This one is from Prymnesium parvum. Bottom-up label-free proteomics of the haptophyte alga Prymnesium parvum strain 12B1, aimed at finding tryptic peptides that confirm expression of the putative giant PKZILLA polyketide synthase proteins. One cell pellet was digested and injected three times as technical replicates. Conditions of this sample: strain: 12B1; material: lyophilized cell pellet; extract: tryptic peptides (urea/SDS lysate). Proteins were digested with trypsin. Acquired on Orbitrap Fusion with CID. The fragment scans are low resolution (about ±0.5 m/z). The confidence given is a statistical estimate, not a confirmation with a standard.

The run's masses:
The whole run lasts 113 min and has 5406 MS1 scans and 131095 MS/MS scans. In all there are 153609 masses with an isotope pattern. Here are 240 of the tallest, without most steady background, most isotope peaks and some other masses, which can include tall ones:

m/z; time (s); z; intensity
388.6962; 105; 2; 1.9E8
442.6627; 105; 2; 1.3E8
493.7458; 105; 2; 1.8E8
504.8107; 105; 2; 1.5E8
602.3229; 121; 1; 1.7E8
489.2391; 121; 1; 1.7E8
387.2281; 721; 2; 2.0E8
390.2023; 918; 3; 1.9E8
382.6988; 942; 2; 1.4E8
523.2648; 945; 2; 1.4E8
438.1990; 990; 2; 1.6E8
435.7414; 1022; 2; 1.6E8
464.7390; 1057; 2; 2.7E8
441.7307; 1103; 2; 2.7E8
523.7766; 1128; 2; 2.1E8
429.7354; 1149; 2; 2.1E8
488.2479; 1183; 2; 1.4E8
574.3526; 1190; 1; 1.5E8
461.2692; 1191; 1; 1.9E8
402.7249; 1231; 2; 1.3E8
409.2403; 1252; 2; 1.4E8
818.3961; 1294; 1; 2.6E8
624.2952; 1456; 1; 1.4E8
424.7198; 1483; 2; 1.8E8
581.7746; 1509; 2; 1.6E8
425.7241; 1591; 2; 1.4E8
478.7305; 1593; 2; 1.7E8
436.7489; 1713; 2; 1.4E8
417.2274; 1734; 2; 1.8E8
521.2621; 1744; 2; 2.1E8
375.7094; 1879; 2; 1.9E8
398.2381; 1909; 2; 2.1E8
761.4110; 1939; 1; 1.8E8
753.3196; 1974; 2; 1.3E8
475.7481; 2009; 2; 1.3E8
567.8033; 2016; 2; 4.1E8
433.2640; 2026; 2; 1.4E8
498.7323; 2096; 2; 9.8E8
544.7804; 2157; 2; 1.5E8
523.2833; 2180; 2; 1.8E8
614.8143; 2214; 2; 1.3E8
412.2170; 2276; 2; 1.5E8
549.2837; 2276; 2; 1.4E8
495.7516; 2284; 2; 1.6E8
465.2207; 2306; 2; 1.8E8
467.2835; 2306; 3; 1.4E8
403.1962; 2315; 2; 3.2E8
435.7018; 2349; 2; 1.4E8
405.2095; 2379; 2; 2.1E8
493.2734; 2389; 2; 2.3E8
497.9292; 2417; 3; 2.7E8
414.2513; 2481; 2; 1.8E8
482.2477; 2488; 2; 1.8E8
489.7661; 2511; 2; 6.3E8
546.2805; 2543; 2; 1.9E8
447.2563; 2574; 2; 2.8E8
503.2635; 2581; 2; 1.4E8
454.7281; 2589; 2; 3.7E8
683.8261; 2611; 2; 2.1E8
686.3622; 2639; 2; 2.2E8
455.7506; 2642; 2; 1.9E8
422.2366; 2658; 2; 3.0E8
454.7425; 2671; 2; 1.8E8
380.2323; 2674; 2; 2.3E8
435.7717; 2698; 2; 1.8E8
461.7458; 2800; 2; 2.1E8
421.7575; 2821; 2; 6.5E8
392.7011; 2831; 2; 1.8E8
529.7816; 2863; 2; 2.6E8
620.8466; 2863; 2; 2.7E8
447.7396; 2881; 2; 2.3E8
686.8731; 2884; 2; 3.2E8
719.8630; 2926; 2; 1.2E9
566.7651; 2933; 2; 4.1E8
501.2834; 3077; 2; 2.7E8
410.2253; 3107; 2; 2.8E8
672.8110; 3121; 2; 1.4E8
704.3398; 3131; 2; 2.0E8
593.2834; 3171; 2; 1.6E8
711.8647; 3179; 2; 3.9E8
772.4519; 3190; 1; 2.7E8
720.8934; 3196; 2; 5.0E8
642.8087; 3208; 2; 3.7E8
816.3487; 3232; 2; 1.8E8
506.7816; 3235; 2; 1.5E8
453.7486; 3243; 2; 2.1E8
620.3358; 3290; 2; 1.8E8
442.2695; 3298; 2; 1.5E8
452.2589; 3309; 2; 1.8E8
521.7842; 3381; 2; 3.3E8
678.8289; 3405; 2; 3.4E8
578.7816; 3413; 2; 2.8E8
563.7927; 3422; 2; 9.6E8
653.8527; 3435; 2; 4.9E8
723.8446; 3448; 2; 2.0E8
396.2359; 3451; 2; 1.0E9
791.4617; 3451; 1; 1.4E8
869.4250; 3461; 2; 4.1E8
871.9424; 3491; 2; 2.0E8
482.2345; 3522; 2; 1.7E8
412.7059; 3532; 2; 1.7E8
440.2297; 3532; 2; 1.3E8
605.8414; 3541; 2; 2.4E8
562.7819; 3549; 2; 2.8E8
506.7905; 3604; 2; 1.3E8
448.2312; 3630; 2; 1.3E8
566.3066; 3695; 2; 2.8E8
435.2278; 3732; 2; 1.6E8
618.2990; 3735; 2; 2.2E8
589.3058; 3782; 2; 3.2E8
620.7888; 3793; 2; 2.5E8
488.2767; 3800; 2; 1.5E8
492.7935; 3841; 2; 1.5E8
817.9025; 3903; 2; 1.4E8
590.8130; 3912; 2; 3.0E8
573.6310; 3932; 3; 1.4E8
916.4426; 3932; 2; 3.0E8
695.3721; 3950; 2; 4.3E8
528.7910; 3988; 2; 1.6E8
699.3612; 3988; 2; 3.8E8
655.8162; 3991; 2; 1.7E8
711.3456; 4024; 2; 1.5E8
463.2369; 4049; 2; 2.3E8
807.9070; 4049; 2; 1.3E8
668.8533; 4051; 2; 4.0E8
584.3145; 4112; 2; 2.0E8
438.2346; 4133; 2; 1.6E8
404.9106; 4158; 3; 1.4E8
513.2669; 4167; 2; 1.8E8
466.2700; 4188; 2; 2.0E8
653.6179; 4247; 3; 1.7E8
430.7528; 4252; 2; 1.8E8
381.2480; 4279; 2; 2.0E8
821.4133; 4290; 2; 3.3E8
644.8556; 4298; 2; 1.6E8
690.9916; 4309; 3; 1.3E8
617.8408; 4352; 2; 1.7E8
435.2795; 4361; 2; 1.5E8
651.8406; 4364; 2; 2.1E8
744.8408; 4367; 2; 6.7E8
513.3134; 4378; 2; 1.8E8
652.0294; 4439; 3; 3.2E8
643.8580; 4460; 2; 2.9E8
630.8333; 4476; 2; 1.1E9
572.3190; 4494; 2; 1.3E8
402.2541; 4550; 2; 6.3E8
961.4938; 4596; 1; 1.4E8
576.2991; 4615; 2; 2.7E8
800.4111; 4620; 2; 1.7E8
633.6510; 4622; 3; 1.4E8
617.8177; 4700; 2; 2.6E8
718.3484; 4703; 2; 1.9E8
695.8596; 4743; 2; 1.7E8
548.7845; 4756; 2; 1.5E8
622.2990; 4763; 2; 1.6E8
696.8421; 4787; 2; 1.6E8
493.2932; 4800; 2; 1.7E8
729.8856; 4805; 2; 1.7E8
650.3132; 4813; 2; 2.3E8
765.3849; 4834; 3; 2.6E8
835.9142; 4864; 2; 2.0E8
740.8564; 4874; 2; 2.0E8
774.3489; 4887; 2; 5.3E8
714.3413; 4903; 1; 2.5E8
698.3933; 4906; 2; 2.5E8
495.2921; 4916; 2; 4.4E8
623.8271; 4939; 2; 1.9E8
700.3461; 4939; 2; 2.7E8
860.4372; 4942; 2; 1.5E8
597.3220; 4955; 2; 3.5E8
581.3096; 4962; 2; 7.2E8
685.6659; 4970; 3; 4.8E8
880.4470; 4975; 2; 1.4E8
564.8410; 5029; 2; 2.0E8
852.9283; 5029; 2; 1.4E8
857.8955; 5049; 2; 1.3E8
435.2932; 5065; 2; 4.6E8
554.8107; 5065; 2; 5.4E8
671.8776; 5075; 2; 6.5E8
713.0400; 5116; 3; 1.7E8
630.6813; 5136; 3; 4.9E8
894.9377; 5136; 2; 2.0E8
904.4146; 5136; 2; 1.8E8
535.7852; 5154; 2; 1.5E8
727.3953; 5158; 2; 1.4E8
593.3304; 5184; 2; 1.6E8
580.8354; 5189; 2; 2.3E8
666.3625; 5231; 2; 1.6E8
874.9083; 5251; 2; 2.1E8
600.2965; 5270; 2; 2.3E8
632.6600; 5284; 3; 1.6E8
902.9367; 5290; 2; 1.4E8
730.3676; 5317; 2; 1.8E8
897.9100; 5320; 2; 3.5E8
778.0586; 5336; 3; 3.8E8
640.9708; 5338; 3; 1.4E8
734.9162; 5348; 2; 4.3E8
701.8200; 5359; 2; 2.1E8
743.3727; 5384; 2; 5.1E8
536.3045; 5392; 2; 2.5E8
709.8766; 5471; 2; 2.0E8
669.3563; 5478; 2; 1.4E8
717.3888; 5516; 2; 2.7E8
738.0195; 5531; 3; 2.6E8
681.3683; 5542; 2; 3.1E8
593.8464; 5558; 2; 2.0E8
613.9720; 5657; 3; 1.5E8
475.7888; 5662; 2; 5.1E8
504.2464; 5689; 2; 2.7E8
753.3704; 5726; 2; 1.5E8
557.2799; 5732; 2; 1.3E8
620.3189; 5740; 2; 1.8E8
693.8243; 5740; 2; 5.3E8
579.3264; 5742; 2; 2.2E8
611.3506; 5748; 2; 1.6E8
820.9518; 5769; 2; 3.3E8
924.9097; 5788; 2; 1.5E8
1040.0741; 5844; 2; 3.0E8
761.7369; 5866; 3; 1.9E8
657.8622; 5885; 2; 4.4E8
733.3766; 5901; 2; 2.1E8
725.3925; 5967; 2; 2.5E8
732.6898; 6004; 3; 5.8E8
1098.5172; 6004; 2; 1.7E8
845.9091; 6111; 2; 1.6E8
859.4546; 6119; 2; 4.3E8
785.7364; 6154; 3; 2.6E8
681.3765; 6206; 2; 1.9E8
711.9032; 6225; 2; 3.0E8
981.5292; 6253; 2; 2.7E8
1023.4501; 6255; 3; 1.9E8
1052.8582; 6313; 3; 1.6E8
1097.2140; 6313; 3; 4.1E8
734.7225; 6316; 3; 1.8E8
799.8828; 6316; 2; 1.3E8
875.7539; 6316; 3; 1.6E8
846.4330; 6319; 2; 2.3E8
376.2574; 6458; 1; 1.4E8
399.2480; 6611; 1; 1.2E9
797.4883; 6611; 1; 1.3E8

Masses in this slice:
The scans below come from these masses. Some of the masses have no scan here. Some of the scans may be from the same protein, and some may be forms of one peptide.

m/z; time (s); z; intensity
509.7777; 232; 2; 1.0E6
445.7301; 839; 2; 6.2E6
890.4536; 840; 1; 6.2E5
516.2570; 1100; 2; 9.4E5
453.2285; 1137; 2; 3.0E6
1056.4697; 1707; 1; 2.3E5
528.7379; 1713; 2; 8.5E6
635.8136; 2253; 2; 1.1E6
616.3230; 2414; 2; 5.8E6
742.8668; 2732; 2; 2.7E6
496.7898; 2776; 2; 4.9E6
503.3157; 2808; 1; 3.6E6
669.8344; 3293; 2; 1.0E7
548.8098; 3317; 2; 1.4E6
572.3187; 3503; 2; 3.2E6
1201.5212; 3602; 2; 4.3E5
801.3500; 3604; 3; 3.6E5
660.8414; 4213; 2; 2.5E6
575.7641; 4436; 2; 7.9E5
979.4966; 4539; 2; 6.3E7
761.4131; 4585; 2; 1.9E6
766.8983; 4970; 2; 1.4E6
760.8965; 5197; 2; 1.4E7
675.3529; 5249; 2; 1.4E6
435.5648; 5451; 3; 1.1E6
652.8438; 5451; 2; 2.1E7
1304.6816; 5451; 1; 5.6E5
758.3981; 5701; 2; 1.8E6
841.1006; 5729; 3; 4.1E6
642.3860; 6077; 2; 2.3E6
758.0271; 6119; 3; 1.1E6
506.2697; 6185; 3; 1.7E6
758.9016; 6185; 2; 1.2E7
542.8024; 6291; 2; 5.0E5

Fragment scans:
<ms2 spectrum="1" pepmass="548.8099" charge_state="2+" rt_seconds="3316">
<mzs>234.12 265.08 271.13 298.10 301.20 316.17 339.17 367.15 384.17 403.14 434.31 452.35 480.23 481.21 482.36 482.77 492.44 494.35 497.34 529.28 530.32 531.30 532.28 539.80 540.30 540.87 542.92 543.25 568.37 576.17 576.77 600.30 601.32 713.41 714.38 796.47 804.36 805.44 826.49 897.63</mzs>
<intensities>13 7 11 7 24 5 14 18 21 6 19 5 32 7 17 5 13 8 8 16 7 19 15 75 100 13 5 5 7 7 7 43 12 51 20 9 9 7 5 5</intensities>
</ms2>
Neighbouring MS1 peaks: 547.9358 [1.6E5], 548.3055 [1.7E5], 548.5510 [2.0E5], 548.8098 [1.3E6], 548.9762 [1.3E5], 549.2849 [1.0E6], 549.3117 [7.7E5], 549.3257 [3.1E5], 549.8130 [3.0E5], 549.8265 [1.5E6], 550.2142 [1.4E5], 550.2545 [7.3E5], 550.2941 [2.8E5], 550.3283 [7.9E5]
Assignments: y3 +PGK at 301.20 | y5 +PM at 529.28 | y5 2+ at 265.08 | y6 +A at 600.30 | y7 +I at 713.41 | y8 +I at 826.49 | y9 +A at 897.63 | b3 +QAA at 271.13 | b4 +I at 384.17 | b5 +I at 497.34 | b6 +A at 568.37 | b8 +PM at 796.47 | b4-NH3 at 367.15 | b5-NH3 at 480.23 | parent-H2O 2+ at 540.30 | b5-NH3 iso1 at 481.21 | y5 iso1 at 530.32 | y6 iso1 at 601.32 | y7 iso1 at 714.38
Interpretation: QAAIIAPMPGK, 0.99

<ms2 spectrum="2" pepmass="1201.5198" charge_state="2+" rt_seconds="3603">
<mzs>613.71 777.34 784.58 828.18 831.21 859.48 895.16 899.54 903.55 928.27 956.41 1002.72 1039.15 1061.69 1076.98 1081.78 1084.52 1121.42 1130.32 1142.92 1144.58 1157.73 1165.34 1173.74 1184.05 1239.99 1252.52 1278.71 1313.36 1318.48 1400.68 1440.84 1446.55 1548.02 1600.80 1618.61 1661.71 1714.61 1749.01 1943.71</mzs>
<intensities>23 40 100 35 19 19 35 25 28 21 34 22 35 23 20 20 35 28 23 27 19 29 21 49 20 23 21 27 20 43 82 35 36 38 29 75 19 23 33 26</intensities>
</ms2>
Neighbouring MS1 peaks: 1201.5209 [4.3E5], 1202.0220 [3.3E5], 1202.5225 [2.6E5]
Assignments: y7 at 784.58 | y8 +D at 899.54 | y9 +G at 956.41 | y10 +Q at 1084.52 | y12 +DN at 1313.36 | y13 +S at 1400.68 | y14 +F at 1548.02 | y15 +N at 1661.71 | y15 2+ at 831.21 | y16 +S at 1749.01 | y21 2+ at 1144.58 | b12 at 1318.48 | b13 +Q at 1446.55 | b15 +GD at 1618.61 | b18 +PNN at 1943.71
Interpretation: NTSSYTSNFSDNQGDPNNQALK, 0.99

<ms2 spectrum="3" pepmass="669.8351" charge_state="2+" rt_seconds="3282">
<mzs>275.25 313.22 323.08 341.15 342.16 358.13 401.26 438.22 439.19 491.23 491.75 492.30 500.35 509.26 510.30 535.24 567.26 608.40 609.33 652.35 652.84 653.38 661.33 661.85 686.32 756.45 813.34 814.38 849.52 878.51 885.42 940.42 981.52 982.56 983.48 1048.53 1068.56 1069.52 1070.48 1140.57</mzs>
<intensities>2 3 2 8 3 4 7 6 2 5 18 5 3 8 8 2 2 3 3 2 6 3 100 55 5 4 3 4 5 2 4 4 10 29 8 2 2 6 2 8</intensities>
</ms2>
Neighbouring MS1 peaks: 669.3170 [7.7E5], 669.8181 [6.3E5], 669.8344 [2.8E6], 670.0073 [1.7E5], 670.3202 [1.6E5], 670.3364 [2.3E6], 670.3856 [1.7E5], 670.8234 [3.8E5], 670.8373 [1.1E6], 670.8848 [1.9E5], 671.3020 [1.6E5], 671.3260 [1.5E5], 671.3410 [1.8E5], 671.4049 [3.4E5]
Assignments: y2 +QK at 275.25 | y4 +AY at 509.26 | y5 +V at 608.40 | y8 +PEF at 981.52 | y8 2+ at 491.75 | y9 +S at 1068.56 | b4 at 358.13 | y4-NH3 at 492.30 | b4-NH3 at 341.15 | b6-NH3 at 567.26 | b8-NH3 at 813.34
Interpretation: QAASPEFVAYQK, 0.99

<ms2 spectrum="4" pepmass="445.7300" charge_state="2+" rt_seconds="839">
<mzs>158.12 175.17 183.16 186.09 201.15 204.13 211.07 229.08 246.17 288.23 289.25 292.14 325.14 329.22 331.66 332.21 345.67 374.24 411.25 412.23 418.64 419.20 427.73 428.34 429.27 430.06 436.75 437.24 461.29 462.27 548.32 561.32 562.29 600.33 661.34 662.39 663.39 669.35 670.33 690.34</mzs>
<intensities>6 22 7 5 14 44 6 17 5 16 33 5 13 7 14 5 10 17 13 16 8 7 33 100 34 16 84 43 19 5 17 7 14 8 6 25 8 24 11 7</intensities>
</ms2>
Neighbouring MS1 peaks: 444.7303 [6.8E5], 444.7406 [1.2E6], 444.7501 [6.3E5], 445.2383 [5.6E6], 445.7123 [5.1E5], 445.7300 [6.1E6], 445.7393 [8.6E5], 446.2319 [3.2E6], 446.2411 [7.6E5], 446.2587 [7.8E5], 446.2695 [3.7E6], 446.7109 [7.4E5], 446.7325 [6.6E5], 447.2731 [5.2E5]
Assignments: y2 +GK at 204.13 | y4 +GI at 374.24 | y5 +S at 461.29 | y6 +S at 548.32 | y7 +N at 662.39 | y7 2+ at 331.66 | b2 +EV at 229.08 | y2-H2O at 186.09 | b2-H2O at 211.07 | b3-H2O at 325.14 | b4-H2O at 412.23 | b7-H2O at 669.35 | a2 at 201.15 | parent-H2O 2+ at 436.75 | y5 iso1 at 462.27 | y7 iso1 at 663.39
Interpretation: EVNSSGIGK, 0.99

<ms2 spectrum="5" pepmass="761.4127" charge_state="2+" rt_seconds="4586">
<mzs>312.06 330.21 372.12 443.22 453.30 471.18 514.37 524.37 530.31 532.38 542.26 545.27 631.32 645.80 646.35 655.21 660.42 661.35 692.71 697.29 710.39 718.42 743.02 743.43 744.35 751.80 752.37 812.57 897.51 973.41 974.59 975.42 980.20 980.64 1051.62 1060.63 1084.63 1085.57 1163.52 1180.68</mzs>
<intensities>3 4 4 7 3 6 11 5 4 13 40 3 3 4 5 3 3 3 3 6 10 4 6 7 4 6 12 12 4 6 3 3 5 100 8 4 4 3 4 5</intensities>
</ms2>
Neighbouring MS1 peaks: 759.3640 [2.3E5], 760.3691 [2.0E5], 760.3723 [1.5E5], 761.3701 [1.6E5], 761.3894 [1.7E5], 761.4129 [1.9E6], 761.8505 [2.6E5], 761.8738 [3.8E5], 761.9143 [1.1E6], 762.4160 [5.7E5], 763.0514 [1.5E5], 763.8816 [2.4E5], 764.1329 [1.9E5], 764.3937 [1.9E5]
Assignments: y5 at 545.27 | y8 +PAV at 812.57 | y10 +PA at 980.64 | y11 +A at 1051.62 | y12 +E at 1180.68 | b4 at 471.18 | b5 +A at 542.26 | b7 +PA at 710.39 | b12 at 1163.52 | y7-H2O at 697.29 | b4-H2O at 453.30 | b5-H2O at 524.37 | a4 at 443.22 | a5 at 514.37 | parent-H2O 2+ at 752.37
Interpretation: VLEEAPAPAVDAALR, 0.99

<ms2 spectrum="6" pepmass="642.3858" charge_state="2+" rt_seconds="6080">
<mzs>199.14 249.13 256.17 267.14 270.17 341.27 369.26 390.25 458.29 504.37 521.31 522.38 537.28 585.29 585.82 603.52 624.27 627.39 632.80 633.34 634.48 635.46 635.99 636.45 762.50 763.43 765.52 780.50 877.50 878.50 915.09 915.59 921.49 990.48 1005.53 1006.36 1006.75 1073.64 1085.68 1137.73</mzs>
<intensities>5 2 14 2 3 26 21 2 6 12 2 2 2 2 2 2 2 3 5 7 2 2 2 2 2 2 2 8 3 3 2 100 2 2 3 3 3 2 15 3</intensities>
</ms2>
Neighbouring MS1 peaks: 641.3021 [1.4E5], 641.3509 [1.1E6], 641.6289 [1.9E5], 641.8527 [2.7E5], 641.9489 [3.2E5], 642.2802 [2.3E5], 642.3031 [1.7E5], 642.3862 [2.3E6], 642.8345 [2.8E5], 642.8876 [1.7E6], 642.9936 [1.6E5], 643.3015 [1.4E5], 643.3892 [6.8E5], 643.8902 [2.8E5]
Assignments: y4 at 504.37 | y8 at 915.59 | y8 2+ at 458.29 | y10 +GL at 1085.68 | b2 +VV at 199.14 | b3 +G at 256.17 | b4 +L at 369.26 | b8 at 780.50 | b9 +P at 877.50 | b11 +FL at 1137.73 | y3-NH3 at 390.25 | b8-H2O at 762.50 | a4 at 341.27 | parent-H2O 2+ at 633.34
Interpretation: VVGLPTNVPFLK, 0.99

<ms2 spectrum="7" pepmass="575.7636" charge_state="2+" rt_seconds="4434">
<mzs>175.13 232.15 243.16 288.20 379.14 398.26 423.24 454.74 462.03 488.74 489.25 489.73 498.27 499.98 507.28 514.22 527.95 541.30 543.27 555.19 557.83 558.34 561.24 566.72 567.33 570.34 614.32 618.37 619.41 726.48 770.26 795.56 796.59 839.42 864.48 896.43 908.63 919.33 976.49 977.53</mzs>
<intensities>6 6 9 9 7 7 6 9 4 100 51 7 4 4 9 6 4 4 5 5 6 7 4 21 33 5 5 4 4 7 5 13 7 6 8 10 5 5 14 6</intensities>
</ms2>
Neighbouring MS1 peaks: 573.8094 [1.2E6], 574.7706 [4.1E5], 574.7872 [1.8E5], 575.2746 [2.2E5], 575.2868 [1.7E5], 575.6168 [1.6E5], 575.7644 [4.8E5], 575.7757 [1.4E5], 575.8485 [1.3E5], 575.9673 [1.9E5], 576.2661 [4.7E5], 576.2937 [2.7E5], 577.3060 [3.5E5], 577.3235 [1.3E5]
Assignments: y2 +GR at 232.15 | y3 +F at 379.14 | y4 +Q at 507.28 | y8 at 976.49 | y8 2+ at 488.74 | b8 at 919.33 | y5-NH3 at 561.24 | b5-H2O at 555.19 | parent-H2O 2+ at 566.72 | y8 iso1 at 977.53
Interpretation: SSPDWAQFGR, 0.99

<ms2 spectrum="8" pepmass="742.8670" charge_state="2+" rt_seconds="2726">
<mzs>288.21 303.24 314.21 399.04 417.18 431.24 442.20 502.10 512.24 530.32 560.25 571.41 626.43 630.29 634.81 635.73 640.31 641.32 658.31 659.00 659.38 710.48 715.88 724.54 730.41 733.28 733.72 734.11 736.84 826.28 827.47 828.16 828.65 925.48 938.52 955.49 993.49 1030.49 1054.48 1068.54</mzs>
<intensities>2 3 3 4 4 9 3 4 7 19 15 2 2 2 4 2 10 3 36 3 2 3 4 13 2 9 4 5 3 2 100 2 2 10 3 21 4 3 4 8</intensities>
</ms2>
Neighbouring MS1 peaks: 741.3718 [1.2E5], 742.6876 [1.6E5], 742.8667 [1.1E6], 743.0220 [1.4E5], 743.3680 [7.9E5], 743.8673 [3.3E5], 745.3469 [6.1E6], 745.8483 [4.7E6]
Assignments: y2 +QR at 303.24 | y4 +GA at 431.24 | y5 +E at 560.25 | y6 +V at 659.38 | y7 +A at 730.41 | y8 +P at 827.47 | y9 +Q at 955.49 | y10 +L at 1068.54 | y12 2+ +AE at 634.81 | b3 +SEA at 288.21 | b4 +E at 417.18 | b5 +L at 530.32 | b6 +Q at 658.31 | b8 +PA at 826.28 | b9 +V at 925.48 | b10 +E at 1054.48 | y9-NH3 at 938.52 | b5-H2O at 512.24 | b6-H2O at 640.31 | a6 at 630.29
Interpretation: SEAELQPAVEGAQR, 0.99

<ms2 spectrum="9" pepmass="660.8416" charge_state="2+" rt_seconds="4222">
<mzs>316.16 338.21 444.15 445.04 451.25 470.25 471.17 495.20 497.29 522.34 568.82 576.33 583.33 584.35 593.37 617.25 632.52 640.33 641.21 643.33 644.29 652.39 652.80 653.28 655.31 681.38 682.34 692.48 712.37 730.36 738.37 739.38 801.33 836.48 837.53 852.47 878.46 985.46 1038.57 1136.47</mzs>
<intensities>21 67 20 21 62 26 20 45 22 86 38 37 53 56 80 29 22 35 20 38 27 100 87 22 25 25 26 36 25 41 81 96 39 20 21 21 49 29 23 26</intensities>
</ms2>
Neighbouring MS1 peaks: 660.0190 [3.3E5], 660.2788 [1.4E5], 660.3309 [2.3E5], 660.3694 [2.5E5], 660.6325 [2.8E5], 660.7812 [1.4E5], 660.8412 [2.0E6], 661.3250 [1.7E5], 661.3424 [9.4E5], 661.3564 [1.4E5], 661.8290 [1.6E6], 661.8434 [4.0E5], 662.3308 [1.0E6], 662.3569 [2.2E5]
Assignments: y4 at 495.20 | y6 +SV at 681.38 | y7 +G at 738.37 | b5 at 470.25 | b6 +L at 583.33 | b7 +G at 640.33 | parent-NH3 2+ at 652.80
Interpretation: AVLDALGSVM[Oxidation]SNK, 0.90

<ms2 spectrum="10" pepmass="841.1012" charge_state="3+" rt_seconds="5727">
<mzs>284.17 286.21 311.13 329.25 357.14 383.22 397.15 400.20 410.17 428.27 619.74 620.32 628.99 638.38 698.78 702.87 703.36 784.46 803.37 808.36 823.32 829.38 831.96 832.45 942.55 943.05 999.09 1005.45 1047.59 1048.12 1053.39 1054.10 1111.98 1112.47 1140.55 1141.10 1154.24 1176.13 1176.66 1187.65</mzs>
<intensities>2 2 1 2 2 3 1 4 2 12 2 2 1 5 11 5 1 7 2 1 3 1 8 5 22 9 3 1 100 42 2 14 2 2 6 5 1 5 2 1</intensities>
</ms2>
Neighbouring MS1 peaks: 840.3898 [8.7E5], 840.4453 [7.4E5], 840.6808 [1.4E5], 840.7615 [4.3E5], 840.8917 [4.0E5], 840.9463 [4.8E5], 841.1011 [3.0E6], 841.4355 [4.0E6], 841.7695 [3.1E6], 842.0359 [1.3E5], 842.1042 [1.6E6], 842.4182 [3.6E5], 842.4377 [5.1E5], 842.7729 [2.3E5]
Assignments: y7 at 803.37 | y17 2+ at 942.55 | y18 2+ +L at 999.09 | y19 2+ +P at 1047.59 | y19 3+ at 698.78 | y20 2+ +E at 1111.98 | y21 2+ +G at 1140.55 | y22 2+ +A at 1176.13 | y22 3+ at 784.46 | b5 at 428.27 | b7 +PL at 638.38 | b5-H2O at 410.17 | b7-H2O at 620.32 | a5 at 400.20
Interpretation: VAAGEPLPLTQDQLTLAGHSFEAR, 0.90

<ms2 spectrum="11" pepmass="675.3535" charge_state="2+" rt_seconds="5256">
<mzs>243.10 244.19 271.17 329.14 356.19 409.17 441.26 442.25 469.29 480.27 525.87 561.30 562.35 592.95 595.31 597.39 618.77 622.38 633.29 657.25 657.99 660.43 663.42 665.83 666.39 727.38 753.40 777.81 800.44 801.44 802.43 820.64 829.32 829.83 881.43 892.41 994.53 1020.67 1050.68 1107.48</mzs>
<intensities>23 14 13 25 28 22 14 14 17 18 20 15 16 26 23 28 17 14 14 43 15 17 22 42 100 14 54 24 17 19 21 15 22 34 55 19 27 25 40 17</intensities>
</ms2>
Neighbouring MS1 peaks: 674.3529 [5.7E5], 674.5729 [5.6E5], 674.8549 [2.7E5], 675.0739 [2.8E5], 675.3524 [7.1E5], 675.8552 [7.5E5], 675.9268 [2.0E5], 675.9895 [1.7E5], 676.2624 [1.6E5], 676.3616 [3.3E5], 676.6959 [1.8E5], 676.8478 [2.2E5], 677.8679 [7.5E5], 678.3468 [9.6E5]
Assignments: y3 +SFR at 409.17 | y4 +A at 480.27 | y5 +D at 595.31 | y7 +SA at 753.40 | y8 +Q at 881.43 | y9 +L at 994.53 | y10 +L at 1107.48 | y11 2+ +E at 618.77 | b2 +LE at 243.10 | b3 +L at 356.19 | b4 +L at 469.29 | b5 +Q at 597.39 | y8 2+ or a4 at 441.26
Interpretation: LELLQSADASFR, 0.99

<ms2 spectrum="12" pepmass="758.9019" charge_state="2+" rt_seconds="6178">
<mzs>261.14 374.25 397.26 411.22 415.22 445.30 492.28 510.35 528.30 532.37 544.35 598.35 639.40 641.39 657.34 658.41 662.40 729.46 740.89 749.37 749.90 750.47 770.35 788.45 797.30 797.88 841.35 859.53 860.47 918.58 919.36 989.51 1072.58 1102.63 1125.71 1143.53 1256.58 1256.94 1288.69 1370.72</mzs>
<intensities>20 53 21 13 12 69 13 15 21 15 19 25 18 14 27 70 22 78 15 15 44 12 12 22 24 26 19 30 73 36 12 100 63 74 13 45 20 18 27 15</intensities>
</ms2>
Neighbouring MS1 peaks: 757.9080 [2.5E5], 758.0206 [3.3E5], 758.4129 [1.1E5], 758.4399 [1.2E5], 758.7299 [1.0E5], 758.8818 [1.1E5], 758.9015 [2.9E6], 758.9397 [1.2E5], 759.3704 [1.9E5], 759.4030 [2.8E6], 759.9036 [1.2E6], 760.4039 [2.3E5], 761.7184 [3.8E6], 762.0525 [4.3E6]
Assignments: y2 +NK at 261.14 | y3 +L at 374.25 | y4 +A at 445.30 | y5 +V at 544.35 | y6 +N at 658.41 | y7 +A at 729.46 | y8 +M at 860.47 | y9 +E at 989.51 | y10 +L at 1102.63 | y12 +SV at 1288.69 | b4 at 415.22 | b5 +L at 528.30 | b6 +E at 657.34 | b7 +M at 788.45 | b8 +A at 859.53 | b10 +NV at 1072.58 | b11 +A at 1143.53 | b12 +L at 1256.58 | b13 +N at 1370.72 | y6-NH3 at 641.39 | b4-H2O at 397.26 | b5-H2O at 510.35 | b6-H2O at 639.40 | b7-H2O at 770.35 | b8-H2O at 841.35 | parent-H2O 2+ at 749.90
Interpretation: VESVLEMANVALNK, 0.99

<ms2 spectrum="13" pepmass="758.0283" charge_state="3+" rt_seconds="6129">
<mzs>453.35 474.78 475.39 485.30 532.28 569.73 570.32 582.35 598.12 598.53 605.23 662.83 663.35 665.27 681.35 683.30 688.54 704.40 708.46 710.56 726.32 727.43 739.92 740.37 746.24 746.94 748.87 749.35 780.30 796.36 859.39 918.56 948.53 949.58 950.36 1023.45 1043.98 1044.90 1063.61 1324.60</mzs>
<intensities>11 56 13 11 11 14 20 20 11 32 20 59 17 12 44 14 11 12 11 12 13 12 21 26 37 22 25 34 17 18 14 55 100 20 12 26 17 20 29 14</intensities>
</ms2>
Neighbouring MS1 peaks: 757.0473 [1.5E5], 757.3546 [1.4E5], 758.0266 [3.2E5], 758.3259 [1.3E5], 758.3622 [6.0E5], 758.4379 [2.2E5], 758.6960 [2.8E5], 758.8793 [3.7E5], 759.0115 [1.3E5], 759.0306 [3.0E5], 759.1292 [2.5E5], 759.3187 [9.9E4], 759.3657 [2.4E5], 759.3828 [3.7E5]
Assignments: y3 +MFR at 453.35 | y4 +E at 582.35 | y5 +V at 681.35 | y6 +V at 780.30 | y8 +PA at 948.53 | y8 2+ at 474.78 | y9 +D at 1063.61 | y9 2+ at 532.28 | y18 2+ at 1043.98 | b7 at 726.32 | b10 +PAE at 1023.45 | b11 2+ +W at 605.23 | b12 +D at 1324.60 | b12 2+ at 662.83 | b14 2+ +PA at 746.94 | b15 2+ +V at 796.36 | y8 iso1 at 949.58
Interpretation: NAEGRPTPAEWDPAVVEMFR, 0.90

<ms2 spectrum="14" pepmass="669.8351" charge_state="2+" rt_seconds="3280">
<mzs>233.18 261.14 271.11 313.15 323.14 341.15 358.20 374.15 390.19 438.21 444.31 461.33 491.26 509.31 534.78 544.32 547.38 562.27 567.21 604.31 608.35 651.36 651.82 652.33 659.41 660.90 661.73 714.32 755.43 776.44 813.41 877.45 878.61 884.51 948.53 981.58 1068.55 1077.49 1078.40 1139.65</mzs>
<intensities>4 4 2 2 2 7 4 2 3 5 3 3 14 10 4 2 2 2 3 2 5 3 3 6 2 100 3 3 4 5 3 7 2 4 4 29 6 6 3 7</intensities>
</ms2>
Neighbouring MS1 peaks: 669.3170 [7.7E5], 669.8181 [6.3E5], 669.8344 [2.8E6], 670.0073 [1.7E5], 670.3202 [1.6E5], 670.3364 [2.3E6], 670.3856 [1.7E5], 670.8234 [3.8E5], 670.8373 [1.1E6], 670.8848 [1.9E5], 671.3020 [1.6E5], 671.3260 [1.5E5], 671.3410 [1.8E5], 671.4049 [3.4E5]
The same precursor as scan 3 and at about the same time. Shared peaks include that scan's b4, y4, y5, y8 and y9.
Assignments: y4 at 509.31 | y5 +V at 608.35 | y6 +F at 755.43 | y8 +PE at 981.58 | y9 +S at 1068.55 | y9 2+ at 534.78 | y10 +A at 1139.65 | b4 at 358.20 | b4-NH3 at 341.15 | b6-NH3 at 567.21 | b7-NH3 at 714.32 | b8-NH3 at 813.41 | y4-H2O or y8 2+ at 491.26 | parent-H2O 2+ at 660.90
Interpretation: QAASPEFVAYQK, 0.99

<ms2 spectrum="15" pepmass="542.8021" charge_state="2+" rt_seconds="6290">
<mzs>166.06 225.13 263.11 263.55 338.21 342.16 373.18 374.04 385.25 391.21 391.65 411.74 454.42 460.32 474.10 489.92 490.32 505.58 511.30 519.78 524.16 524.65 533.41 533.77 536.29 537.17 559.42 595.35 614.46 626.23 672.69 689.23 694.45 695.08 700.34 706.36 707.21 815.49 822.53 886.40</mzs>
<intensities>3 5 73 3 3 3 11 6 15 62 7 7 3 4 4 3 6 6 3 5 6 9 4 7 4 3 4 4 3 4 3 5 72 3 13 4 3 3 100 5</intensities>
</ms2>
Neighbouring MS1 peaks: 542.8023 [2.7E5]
Assignments: y1 +F at 166.06 | y2 +P at 263.11 | y3 +Q at 391.21 | y4 +V at 490.32 | y6 +PL at 700.34 | y7 +D at 815.49 | y8 +A at 886.40 | b4 at 385.25 | b6 +PL at 595.35 | b7 +V at 694.45 | b8 +Q at 822.53 | y3-H2O at 373.18
Interpretation: VVADPLVQPF, 0.99

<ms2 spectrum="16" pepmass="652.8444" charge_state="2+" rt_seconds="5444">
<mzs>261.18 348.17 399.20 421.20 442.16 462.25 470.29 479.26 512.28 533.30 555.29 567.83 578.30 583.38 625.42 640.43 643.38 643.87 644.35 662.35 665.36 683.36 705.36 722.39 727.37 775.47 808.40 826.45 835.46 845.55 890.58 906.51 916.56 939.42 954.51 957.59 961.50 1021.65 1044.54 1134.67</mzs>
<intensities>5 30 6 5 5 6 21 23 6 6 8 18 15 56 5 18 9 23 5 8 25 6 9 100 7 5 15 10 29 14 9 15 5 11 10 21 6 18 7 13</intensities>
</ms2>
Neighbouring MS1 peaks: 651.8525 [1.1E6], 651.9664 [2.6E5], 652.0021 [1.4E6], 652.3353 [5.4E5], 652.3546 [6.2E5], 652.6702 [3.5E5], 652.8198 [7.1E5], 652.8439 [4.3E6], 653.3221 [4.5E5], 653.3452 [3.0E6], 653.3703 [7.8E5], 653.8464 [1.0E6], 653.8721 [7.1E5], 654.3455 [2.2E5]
Against scan 9, this peptide measures about 15.99 Da lighter. The peaks in common include that scan's b5, b6 and b7. Shifted by that mass: that scan's y4 to 479.26, y6 to 665.36, y7 to 722.39.
Assignments: y2 +NK at 261.18 | y3 +S at 348.17 | y4 +M at 479.26 | y5 +V at 578.30 | y6 +S at 665.36 | y7 +G at 722.39 | y8 +L at 835.46 | y9 +A at 906.51 | y10 +D at 1021.65 | y11 +L at 1134.67 | y11 2+ at 567.83 | b4 at 399.20 | b5 +A at 470.29 | b6 +L at 583.38 | b7 +G at 640.43 | b8 +S at 727.37 | b9 +V at 826.45 | b10 +M at 957.59 | b11 +S at 1044.54 | y4-NH3 at 462.25 | y7-NH3 at 705.36 | b9-H2O at 808.40 | a5 at 442.16 | a6 at 555.29 | parent-H2O 2+ at 643.87
Interpretation: AVLDALGSVMSNK, 0.99

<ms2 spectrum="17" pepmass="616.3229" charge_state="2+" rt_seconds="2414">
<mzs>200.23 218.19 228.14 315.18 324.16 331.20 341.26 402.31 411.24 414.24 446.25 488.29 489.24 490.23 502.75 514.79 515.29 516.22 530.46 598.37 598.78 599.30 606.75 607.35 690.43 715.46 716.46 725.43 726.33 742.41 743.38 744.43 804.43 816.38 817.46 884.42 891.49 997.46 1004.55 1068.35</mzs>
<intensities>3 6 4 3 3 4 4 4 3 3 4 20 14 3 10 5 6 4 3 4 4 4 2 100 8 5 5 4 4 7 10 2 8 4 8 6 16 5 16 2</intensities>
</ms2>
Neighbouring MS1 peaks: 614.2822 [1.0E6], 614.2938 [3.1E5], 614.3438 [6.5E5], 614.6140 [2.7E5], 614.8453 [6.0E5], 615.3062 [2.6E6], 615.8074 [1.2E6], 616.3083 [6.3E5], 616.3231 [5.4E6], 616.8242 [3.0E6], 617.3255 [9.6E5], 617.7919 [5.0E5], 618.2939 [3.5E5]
Assignments: y2 +AK at 218.19 | y3 +L at 331.20 | y4 +A at 402.31 | y5 +Q at 530.46 | y6 +C[Carbamidomethyl] at 690.43 | y7 +N at 804.43 | y8 +S at 891.49 | y8 2+ at 446.25 | y9 +L at 1004.55 | y9 2+ at 502.75 | b2 +QV at 228.14 | b3 +L at 341.26 | b3-NH3 at 324.16 | b4-NH3 at 411.24 | b8-NH3 at 884.42 | b9-NH3 at 997.46 | parent-H2O 2+ at 607.35
Interpretation: QVLSNC[Carbamidomethyl]QALAK, 0.99

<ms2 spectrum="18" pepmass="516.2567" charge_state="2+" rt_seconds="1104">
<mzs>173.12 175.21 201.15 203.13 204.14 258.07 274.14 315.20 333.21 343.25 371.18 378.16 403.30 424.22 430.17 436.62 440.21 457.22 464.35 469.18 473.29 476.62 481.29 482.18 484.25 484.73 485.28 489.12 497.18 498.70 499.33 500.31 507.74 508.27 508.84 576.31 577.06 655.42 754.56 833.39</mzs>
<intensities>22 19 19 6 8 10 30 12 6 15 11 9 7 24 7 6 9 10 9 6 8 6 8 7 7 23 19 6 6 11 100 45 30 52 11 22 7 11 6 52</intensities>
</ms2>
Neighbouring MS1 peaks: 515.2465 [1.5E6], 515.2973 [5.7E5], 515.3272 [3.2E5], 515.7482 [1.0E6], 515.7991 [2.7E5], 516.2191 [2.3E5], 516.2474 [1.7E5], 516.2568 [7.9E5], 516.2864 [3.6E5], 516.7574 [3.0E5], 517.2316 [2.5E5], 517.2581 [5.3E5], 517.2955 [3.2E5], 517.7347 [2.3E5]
Assignments: nothing assigned
Interpretation: unknown

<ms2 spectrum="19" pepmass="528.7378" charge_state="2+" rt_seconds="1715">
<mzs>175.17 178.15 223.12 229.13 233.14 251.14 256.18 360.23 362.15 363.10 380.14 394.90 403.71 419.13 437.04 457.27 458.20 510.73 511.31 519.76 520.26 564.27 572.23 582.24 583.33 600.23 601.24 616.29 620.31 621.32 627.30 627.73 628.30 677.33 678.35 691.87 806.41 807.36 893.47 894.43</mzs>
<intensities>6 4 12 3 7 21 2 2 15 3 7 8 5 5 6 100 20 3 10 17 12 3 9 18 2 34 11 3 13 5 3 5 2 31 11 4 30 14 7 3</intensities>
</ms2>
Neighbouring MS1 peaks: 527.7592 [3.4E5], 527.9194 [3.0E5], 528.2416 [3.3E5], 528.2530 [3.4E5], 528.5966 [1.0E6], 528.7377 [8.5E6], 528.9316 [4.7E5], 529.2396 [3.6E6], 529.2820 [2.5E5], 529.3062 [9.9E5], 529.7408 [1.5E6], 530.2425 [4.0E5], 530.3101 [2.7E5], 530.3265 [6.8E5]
Assignments: y1 +R at 175.17 | y3 +NA at 360.23 | y4 +P at 457.27 | y5 +Y at 620.31 | y6 +G at 677.33 | y7 +E at 806.41 | y7 2+ at 403.71 | y8 +S at 893.47 | b2 +YS at 251.14 | b3 +E at 380.14 | b4 +G at 437.04 | b5 +Y at 600.23 | b2-H2O at 233.14 | b3-H2O at 362.15 | b4-H2O at 419.13 | b5-H2O at 582.24 | a2 at 223.12 | a5 at 572.23 | parent-H2O 2+ at 519.76 | y4 iso1 at 458.20 | b5-H2O iso1 at 583.33 | b5 iso1 at 601.24 | y5 iso1 at 621.32 | y6 iso1 at 678.35 | y7 iso1 at 807.36 | y8 iso1 at 894.43
Interpretation: YSEGYPNAR, 0.99

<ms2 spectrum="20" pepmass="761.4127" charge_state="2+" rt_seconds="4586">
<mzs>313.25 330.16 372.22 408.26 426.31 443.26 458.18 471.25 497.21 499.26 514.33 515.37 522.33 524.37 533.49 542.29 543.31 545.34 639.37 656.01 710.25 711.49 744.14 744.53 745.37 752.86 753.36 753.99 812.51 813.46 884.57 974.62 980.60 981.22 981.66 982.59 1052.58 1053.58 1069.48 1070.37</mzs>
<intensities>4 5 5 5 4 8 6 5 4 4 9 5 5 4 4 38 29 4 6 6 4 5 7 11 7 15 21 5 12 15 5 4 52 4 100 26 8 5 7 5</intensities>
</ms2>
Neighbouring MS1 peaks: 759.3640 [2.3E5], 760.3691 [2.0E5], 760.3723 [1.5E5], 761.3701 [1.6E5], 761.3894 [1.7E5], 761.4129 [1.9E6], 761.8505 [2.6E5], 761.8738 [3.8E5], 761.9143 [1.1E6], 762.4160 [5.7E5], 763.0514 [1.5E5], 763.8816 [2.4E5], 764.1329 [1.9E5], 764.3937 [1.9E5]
The same precursor as scan 5 and at about the same time. Recurring here: that scan's b4, b5, b7, y5, y8 and y10.
Assignments: y5 at 545.34 | y8 +PAV at 812.51 | y10 +PA at 980.60 | b4 at 471.25 | b5 +A at 542.29 | b6 +P at 639.37 | b7 +A at 710.25 | b5-H2O at 524.37 | a4 at 443.26 | a5 at 514.33 | parent-NH3 2+ at 753.36
Interpretation: VLEEAPAPAVDAALR, 0.90

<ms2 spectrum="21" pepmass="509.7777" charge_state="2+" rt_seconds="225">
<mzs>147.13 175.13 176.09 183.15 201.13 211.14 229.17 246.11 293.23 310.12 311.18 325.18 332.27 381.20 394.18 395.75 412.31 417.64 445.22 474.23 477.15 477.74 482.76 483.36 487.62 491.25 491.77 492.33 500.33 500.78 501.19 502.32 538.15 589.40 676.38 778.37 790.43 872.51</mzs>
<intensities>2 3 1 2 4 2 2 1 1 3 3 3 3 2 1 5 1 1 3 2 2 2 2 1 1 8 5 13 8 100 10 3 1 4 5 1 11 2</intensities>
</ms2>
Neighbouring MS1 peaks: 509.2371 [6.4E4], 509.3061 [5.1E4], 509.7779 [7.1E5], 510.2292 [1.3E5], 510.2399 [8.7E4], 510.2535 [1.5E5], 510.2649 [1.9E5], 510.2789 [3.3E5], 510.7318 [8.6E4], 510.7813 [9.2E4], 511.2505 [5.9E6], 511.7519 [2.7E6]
Against scan 4, this peptide measures about 128.10 Da heavier. Recurring here: that scan's b2. Shifted by that mass, divided by the ion's charge: scan 4's y2 to 332.27 (y3 here), y5 to 589.40 (y6 here), y6 to 676.38 (y7 here), y7 to 790.43 (y8 here), y7 2+ to 395.75 (y8 2+ here).
Assignments: y1 +K at 147.13 | y3 +GK at 332.27 | y6 +SGI at 589.40 | y7 +S at 676.38 | y8 +N at 790.43 | y8 2+ at 395.75 | b2 +EV at 229.17 | b2-H2O at 211.14 | b3-H2O at 325.18 | b5-NH3 at 500.33 | a2 at 201.13 | parent-H2O 2+ at 500.78
Interpretation: EVNSSGIGKK, 0.99

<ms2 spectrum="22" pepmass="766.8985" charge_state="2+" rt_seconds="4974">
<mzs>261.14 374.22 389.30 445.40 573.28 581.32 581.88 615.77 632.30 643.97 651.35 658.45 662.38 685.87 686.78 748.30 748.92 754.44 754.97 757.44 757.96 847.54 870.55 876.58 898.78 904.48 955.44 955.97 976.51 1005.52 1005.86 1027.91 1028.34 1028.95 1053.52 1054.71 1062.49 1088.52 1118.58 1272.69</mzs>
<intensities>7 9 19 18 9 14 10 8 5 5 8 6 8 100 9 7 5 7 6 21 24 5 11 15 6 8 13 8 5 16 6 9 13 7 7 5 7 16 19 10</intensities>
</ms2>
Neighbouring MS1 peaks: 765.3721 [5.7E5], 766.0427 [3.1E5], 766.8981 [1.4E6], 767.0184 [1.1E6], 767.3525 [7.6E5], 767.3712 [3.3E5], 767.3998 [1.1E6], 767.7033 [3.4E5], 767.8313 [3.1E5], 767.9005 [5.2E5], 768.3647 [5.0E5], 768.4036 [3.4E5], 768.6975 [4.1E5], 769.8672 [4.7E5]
Compared with scan 12, this peptide measures about 15.99 Da heavier. Recurring here: that scan's y2, y3, y4 and y6. Moved by the same mass: that scan's b10 to 1088.52, b12 to 1272.69, y8 to 876.58, y9 to 1005.52, y10 to 1118.58.
Assignments: y2 +NK at 261.14 | y3 +L at 374.22 | y4 +A at 445.40 | y6 +NV at 658.45 | y8 +M[Oxidation]A at 876.58 | y9 +E at 1005.52 | y10 +L at 1118.58 | b10 at 1088.52 | b12 +AL at 1272.69 | y12-H2O 2+ at 643.97 | parent-H2O 2+ at 757.96
Interpretation: VESVLEM[Oxidation]ANVALNK, 0.99

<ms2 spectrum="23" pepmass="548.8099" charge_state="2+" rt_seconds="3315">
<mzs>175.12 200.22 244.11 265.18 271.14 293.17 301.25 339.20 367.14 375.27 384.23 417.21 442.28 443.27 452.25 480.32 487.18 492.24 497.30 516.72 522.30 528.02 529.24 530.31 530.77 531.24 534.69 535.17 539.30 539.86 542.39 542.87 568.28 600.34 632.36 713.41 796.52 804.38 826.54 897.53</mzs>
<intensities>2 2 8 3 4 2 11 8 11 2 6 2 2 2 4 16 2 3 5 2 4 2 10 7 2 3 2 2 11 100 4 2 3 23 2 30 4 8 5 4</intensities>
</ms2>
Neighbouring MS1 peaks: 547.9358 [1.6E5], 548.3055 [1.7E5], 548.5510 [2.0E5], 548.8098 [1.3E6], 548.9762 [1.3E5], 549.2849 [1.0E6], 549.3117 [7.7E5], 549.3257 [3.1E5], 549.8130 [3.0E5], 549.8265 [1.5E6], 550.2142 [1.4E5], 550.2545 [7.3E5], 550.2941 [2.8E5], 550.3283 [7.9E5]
Same precursor as scan 1 and at about the same time. Shared peaks include scan 1's b8, y3, y5, y5 2+, y6, y7, y8 and y9.
Assignments: y3 +PGK at 301.25 | y5 +PM at 529.24 | y5 2+ at 265.18 | y6 +A at 600.34 | y7 +I at 713.41 | y8 +I at 826.54 | y9 +A at 897.53 | b3 +QAA at 271.14 | b4 +I at 384.23 | b5 +I at 497.30 | b6 +A at 568.28 | b8 +PM at 796.52 | b4-NH3 at 367.14 | b5-NH3 at 480.32 | parent-H2O 2+ at 539.86
Interpretation: QAAIIAPMPGK, 0.99

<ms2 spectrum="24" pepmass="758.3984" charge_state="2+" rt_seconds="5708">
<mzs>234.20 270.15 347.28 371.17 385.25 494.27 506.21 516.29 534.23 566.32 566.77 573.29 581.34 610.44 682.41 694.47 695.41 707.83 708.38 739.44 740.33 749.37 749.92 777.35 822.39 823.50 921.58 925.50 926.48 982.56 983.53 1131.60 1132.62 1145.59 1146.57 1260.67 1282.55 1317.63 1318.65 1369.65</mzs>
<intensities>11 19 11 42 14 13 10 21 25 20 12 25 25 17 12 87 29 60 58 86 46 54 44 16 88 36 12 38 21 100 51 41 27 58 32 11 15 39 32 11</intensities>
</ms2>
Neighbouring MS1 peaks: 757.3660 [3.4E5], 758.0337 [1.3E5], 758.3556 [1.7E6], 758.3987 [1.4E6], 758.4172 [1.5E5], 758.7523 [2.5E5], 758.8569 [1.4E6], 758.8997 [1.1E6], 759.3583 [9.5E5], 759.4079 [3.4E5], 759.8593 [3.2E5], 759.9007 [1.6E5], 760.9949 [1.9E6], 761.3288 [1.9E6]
Against scan 15, this peptide measures about 431.19 Da heavier. The peaks in common include that scan's b4. Shifted by that mass: scan 15's y3 to 822.39 (y7 here), y4 to 921.58 (y8 here), y6 to 1131.60 (y10 here), y8 to 1317.63 (y12 here).
Assignments: y7 at 822.39 | y8 +V at 921.58 | y10 +PL at 1131.60 | y10 2+ at 566.32 | y12 +AD at 1317.63 | b3 +VVA at 270.15 | b4 +D at 385.25 | b7 or y6 at 694.47 | parent-H2O 2+ at 749.37 | y7 iso1 at 823.50 | y10 iso1 at 1132.62 | y12 iso1 at 1318.65
Interpretation: VVADPLVQPFSMGR, 0.99

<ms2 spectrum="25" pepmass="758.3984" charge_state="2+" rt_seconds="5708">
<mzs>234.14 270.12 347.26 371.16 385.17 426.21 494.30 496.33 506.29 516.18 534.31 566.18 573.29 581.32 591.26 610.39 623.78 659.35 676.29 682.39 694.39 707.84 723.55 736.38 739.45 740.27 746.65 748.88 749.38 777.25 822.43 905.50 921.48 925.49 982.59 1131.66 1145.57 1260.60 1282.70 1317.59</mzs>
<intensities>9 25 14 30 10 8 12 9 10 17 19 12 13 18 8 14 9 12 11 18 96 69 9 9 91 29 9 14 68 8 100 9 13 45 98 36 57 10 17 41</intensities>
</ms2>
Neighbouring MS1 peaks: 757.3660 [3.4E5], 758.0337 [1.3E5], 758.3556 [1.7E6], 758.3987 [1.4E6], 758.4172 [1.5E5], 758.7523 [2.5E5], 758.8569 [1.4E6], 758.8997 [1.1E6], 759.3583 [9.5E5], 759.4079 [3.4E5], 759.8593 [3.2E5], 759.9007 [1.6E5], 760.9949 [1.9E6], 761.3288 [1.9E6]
The same precursor as scan 24 and at about the same time. Recurring here: that scan's b3, b4, y7, y8, y10 and y12.
Assignments: y7 at 822.43 | y8 +V at 921.48 | y10 +PL at 1131.66 | y11 2+ +D at 623.78 | y12 +A at 1317.59 | y12 2+ at 659.35 | b3 +VVA at 270.12 | b4 +D at 385.17 | y6-H2O at 676.29 | b7 or y6 at 694.39 | parent-H2O 2+ at 749.38
Interpretation: VVADPLVQPFSMGR, 0.90

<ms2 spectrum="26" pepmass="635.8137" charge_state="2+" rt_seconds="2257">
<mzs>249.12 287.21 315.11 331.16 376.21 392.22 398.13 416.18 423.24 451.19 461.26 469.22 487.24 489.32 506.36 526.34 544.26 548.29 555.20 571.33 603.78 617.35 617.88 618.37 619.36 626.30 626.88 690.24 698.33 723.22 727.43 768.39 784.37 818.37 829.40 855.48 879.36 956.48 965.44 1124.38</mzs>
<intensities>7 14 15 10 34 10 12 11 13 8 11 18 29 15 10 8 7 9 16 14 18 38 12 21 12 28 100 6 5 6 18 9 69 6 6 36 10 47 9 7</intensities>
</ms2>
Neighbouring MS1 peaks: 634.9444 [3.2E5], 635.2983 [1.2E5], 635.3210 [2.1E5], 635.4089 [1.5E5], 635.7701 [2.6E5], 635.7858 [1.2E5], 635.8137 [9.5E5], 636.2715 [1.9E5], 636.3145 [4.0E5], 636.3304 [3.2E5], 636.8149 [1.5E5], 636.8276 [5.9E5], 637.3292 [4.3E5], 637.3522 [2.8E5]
Assignments: y4 at 392.22 | y5 +Y at 555.20 | y6 +A at 626.30 | y7 +T at 727.43 | y8 +G at 784.37 | y9 +A at 855.48 | y10 +T at 956.48 | b4 at 315.11 | b5 +T at 416.18 | b6 +A at 487.24 | b7 +G at 544.26 | b10 +TAY at 879.36 | b13 +SAS at 1124.38 | b5-H2O at 398.13 | b6-H2O at 469.22 | b9-H2O at 698.33 | a8 at 617.35 | a4 or y3-H2O at 287.21 | parent-H2O 2+ at 626.88
Interpretation: SGGLTAGTAYSASK, 0.99

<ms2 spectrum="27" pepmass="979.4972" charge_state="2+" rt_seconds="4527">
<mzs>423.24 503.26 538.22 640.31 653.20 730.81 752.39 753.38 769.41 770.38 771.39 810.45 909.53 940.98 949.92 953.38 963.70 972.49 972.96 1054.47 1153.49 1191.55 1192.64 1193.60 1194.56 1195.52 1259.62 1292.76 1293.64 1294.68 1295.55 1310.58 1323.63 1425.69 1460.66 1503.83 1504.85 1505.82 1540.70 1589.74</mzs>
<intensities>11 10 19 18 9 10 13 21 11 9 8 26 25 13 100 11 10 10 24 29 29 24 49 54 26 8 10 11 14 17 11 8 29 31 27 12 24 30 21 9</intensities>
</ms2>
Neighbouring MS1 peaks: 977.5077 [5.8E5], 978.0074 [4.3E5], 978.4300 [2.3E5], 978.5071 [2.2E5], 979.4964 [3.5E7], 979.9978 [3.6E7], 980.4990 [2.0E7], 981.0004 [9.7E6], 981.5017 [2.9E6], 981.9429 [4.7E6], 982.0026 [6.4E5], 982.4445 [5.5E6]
Assignments: nothing assigned
Interpretation: not identified

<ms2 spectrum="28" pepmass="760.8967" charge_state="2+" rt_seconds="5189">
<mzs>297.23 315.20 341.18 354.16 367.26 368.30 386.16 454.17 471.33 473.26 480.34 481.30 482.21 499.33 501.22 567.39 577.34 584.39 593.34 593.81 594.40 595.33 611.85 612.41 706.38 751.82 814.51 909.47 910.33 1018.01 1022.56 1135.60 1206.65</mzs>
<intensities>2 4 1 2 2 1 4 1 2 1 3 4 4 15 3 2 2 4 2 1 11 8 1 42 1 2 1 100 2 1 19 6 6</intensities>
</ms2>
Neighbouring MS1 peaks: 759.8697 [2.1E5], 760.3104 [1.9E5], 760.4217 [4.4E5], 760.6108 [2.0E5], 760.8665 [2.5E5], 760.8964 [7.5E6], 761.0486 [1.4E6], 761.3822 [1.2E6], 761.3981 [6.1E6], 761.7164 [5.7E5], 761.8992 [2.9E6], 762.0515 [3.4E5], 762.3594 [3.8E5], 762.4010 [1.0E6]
Assignments: y8 at 909.47 | y9 +I at 1022.56 | y10 +L at 1135.60 | y11 +A at 1206.65 | b3 +NSL at 315.20 | b4 +A at 386.16 | b5 +L at 499.33 | b6 +I at 612.41 | b3-H2O at 297.23 | b5-H2O at 481.30 | b6-H2O at 594.40 | a6 at 584.39 | y8 iso1 at 910.33
Interpretation: NSLALIPSENFTSK, 0.90

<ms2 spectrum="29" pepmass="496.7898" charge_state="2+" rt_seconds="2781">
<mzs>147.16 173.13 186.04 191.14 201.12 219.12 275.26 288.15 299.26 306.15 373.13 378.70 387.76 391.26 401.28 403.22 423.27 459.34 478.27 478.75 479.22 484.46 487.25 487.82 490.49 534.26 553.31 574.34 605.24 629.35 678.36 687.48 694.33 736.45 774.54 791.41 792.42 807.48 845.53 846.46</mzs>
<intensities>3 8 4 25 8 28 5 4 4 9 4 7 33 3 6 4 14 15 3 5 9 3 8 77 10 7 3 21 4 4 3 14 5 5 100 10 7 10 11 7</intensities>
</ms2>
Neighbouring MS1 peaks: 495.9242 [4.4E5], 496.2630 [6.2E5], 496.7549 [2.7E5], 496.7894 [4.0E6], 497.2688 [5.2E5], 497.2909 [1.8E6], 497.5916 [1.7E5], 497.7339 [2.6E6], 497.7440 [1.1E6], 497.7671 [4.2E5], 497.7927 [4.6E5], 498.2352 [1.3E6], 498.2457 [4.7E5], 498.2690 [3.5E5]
Assignments: y1 +K at 147.16 | y2 +K at 275.26 | y4 +AL at 459.34 | y5 +D at 574.34 | y6 +I at 687.48 | y7 +S at 774.54 | y7 2+ at 387.76 | y8 +A at 845.53 | y8 2+ at 423.27 | b2 +FA at 219.12 | b3 +S at 306.15 | b5 +ID at 534.26 | b6 +A at 605.24 | b8 +LK at 846.46 | b2-H2O at 201.12 | b3-H2O at 288.15 | b4-H2O at 401.28 | a2 at 191.14 | a4 at 391.26 | parent-H2O 2+ at 487.82
Interpretation: FASIDALKK, 0.99

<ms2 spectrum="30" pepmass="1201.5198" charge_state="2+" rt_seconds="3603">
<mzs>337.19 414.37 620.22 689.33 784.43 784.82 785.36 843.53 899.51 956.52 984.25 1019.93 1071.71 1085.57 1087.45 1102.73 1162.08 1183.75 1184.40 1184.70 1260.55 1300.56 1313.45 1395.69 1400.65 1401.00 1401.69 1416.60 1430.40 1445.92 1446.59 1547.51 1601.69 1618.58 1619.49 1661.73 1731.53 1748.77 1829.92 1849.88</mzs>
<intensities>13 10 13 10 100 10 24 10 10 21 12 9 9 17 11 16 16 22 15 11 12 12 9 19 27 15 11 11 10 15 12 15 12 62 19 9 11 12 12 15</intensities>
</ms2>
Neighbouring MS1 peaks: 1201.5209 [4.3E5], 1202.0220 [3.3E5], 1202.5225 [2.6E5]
The same precursor as scan 2 and at about the same time. Recurring here: scan 2's b13, b15, y7, y8, y9, y13, y15 and y16.
Assignments: y7 at 784.43 | y8 +D at 899.51 | y9 +G at 956.52 | y13 at 1400.65 | y15 +NF at 1661.73 | y16 +S at 1748.77 | y17 +T at 1849.88 | b13 at 1446.59 | b15 +GD at 1618.58 | b12-H2O at 1300.56 | b15-NH3 at 1601.69 | b15 iso1 at 1619.49
Interpretation: NTSSYTSNFSDNQGDPNNQALK, 0.90

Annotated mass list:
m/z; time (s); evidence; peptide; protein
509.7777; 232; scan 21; EVNSSGIGKK; Serine hydroxymethyltransferase (A0AB34JP43)
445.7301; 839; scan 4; EVNSSGIGK; Serine hydroxymethyltransferase (A0AB34JP43)
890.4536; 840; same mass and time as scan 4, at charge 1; EVNSSGIGK; Serine hydroxymethyltransferase (A0AB34JP43)
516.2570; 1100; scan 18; no label; -
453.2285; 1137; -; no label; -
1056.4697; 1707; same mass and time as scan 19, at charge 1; YSEGYPNAR; Serine hydroxymethyltransferase (A0AB34JP43)
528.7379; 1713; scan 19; YSEGYPNAR; Serine hydroxymethyltransferase (A0AB34JP43)
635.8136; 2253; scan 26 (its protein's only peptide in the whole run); SGGLTAGTAYSASK; 3-oxoacyl-[acyl-carrier-protein] reductase (A0AB34JNP2) (rests on one peptide)
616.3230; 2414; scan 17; QVLSNC[Carbamidomethyl]QALAK; Serine hydroxymethyltransferase (A0AB34JP43)
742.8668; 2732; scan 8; SEAELQPAVEGAQR; Uncharacterized protein (A0AB34J781)
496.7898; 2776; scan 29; FASIDALKK; Serine hydroxymethyltransferase (A0AB34JP43)
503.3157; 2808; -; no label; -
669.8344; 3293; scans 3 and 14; QAASPEFVAYQK; Serine hydroxymethyltransferase (A0AB34JP43)
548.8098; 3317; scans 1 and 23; QAAIIAPMPGK; Uncharacterized protein (A0AB34J781)
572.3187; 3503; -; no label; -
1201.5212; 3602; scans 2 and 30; NTSSYTSNFSDNQGDPNNQALK; EIF-4F 25 kDa subunit (A0AB34ICD2)
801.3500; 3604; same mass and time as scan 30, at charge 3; NTSSYTSNFSDNQGDPNNQALK; EIF-4F 25 kDa subunit (A0AB34ICD2)
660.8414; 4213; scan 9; AVLDALGSVM[Oxidation]SNK; Serine hydroxymethyltransferase (A0AB34JP43)
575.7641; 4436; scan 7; SSPDWAQFGR; Phospholipid/glycerol acyltransferase domain-containing protein (A0AB34KBW4)
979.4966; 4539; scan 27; no label; -
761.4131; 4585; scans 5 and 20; VLEEAPAPAVDAALR; Uncharacterized protein (A0AB34J781)
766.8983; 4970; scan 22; VESVLEM[Oxidation]ANVALNK; Serine hydroxymethyltransferase (A0AB34JP43)
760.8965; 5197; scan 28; NSLALIPSENFTSK; Serine hydroxymethyltransferase (A0AB34JP43)
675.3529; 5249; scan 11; LELLQSADASFR; Uncharacterized protein (A0AB34J781)
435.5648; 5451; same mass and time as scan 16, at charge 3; AVLDALGSVMSNK; Serine hydroxymethyltransferase (A0AB34JP43)
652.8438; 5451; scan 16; AVLDALGSVMSNK; Serine hydroxymethyltransferase (A0AB34JP43)
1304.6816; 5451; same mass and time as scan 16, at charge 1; AVLDALGSVMSNK; Serine hydroxymethyltransferase (A0AB34JP43)
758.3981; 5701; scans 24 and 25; VVADPLVQPFSMGR; Phospholipid/glycerol acyltransferase domain-containing protein (A0AB34KBW4)
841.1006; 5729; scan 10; VAAGEPLPLTQDQLTLAGHSFEAR; Uncharacterized protein (A0AB34J781)
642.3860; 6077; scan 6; VVGLPTNVPFLK; Uncharacterized protein (A0AB34J781)
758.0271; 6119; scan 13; NAEGRPTPAEWDPAVVEMFR; Phospholipid/glycerol acyltransferase domain-containing protein (A0AB34KBW4)
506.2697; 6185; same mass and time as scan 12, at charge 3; VESVLEMANVALNK; Serine hydroxymethyltransferase (A0AB34JP43)
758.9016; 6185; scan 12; VESVLEMANVALNK; Serine hydroxymethyltransferase (A0AB34JP43)
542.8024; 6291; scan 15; VVADPLVQPF; Phospholipid/glycerol acyltransferase domain-containing protein (A0AB34KBW4)

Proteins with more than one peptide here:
- Scans 1, 5, 6, 8, 10, 11, 20 and 23: 6 peptides of Uncharacterized protein (AB1Y20_003520, A0AB34J781). These scans cover residues 177-190, 242-256, 321-344, 434-445, 587-598 and 658-668 of its 733 residues.
- Scans 3, 4, 9, 12, 14, 16, 17, 19, 21, 22, 28 and 29: 9 peptides of Serine hydroxymethyltransferase (AB1Y20_017475, A0AB34JP43). These scans cover residues 62-97, 333-355, 388-401, 449-458 and 471-479 of its 501 residues.
- Scans 7, 13, 15, 24 and 25: 4 peptides of Phospholipid/glycerol acyltransferase domain-containing protein (AB1Y20_001683, A0AB34KBW4). These scans cover residues 223-232, 242-255 and 312-331 of its 444 residues.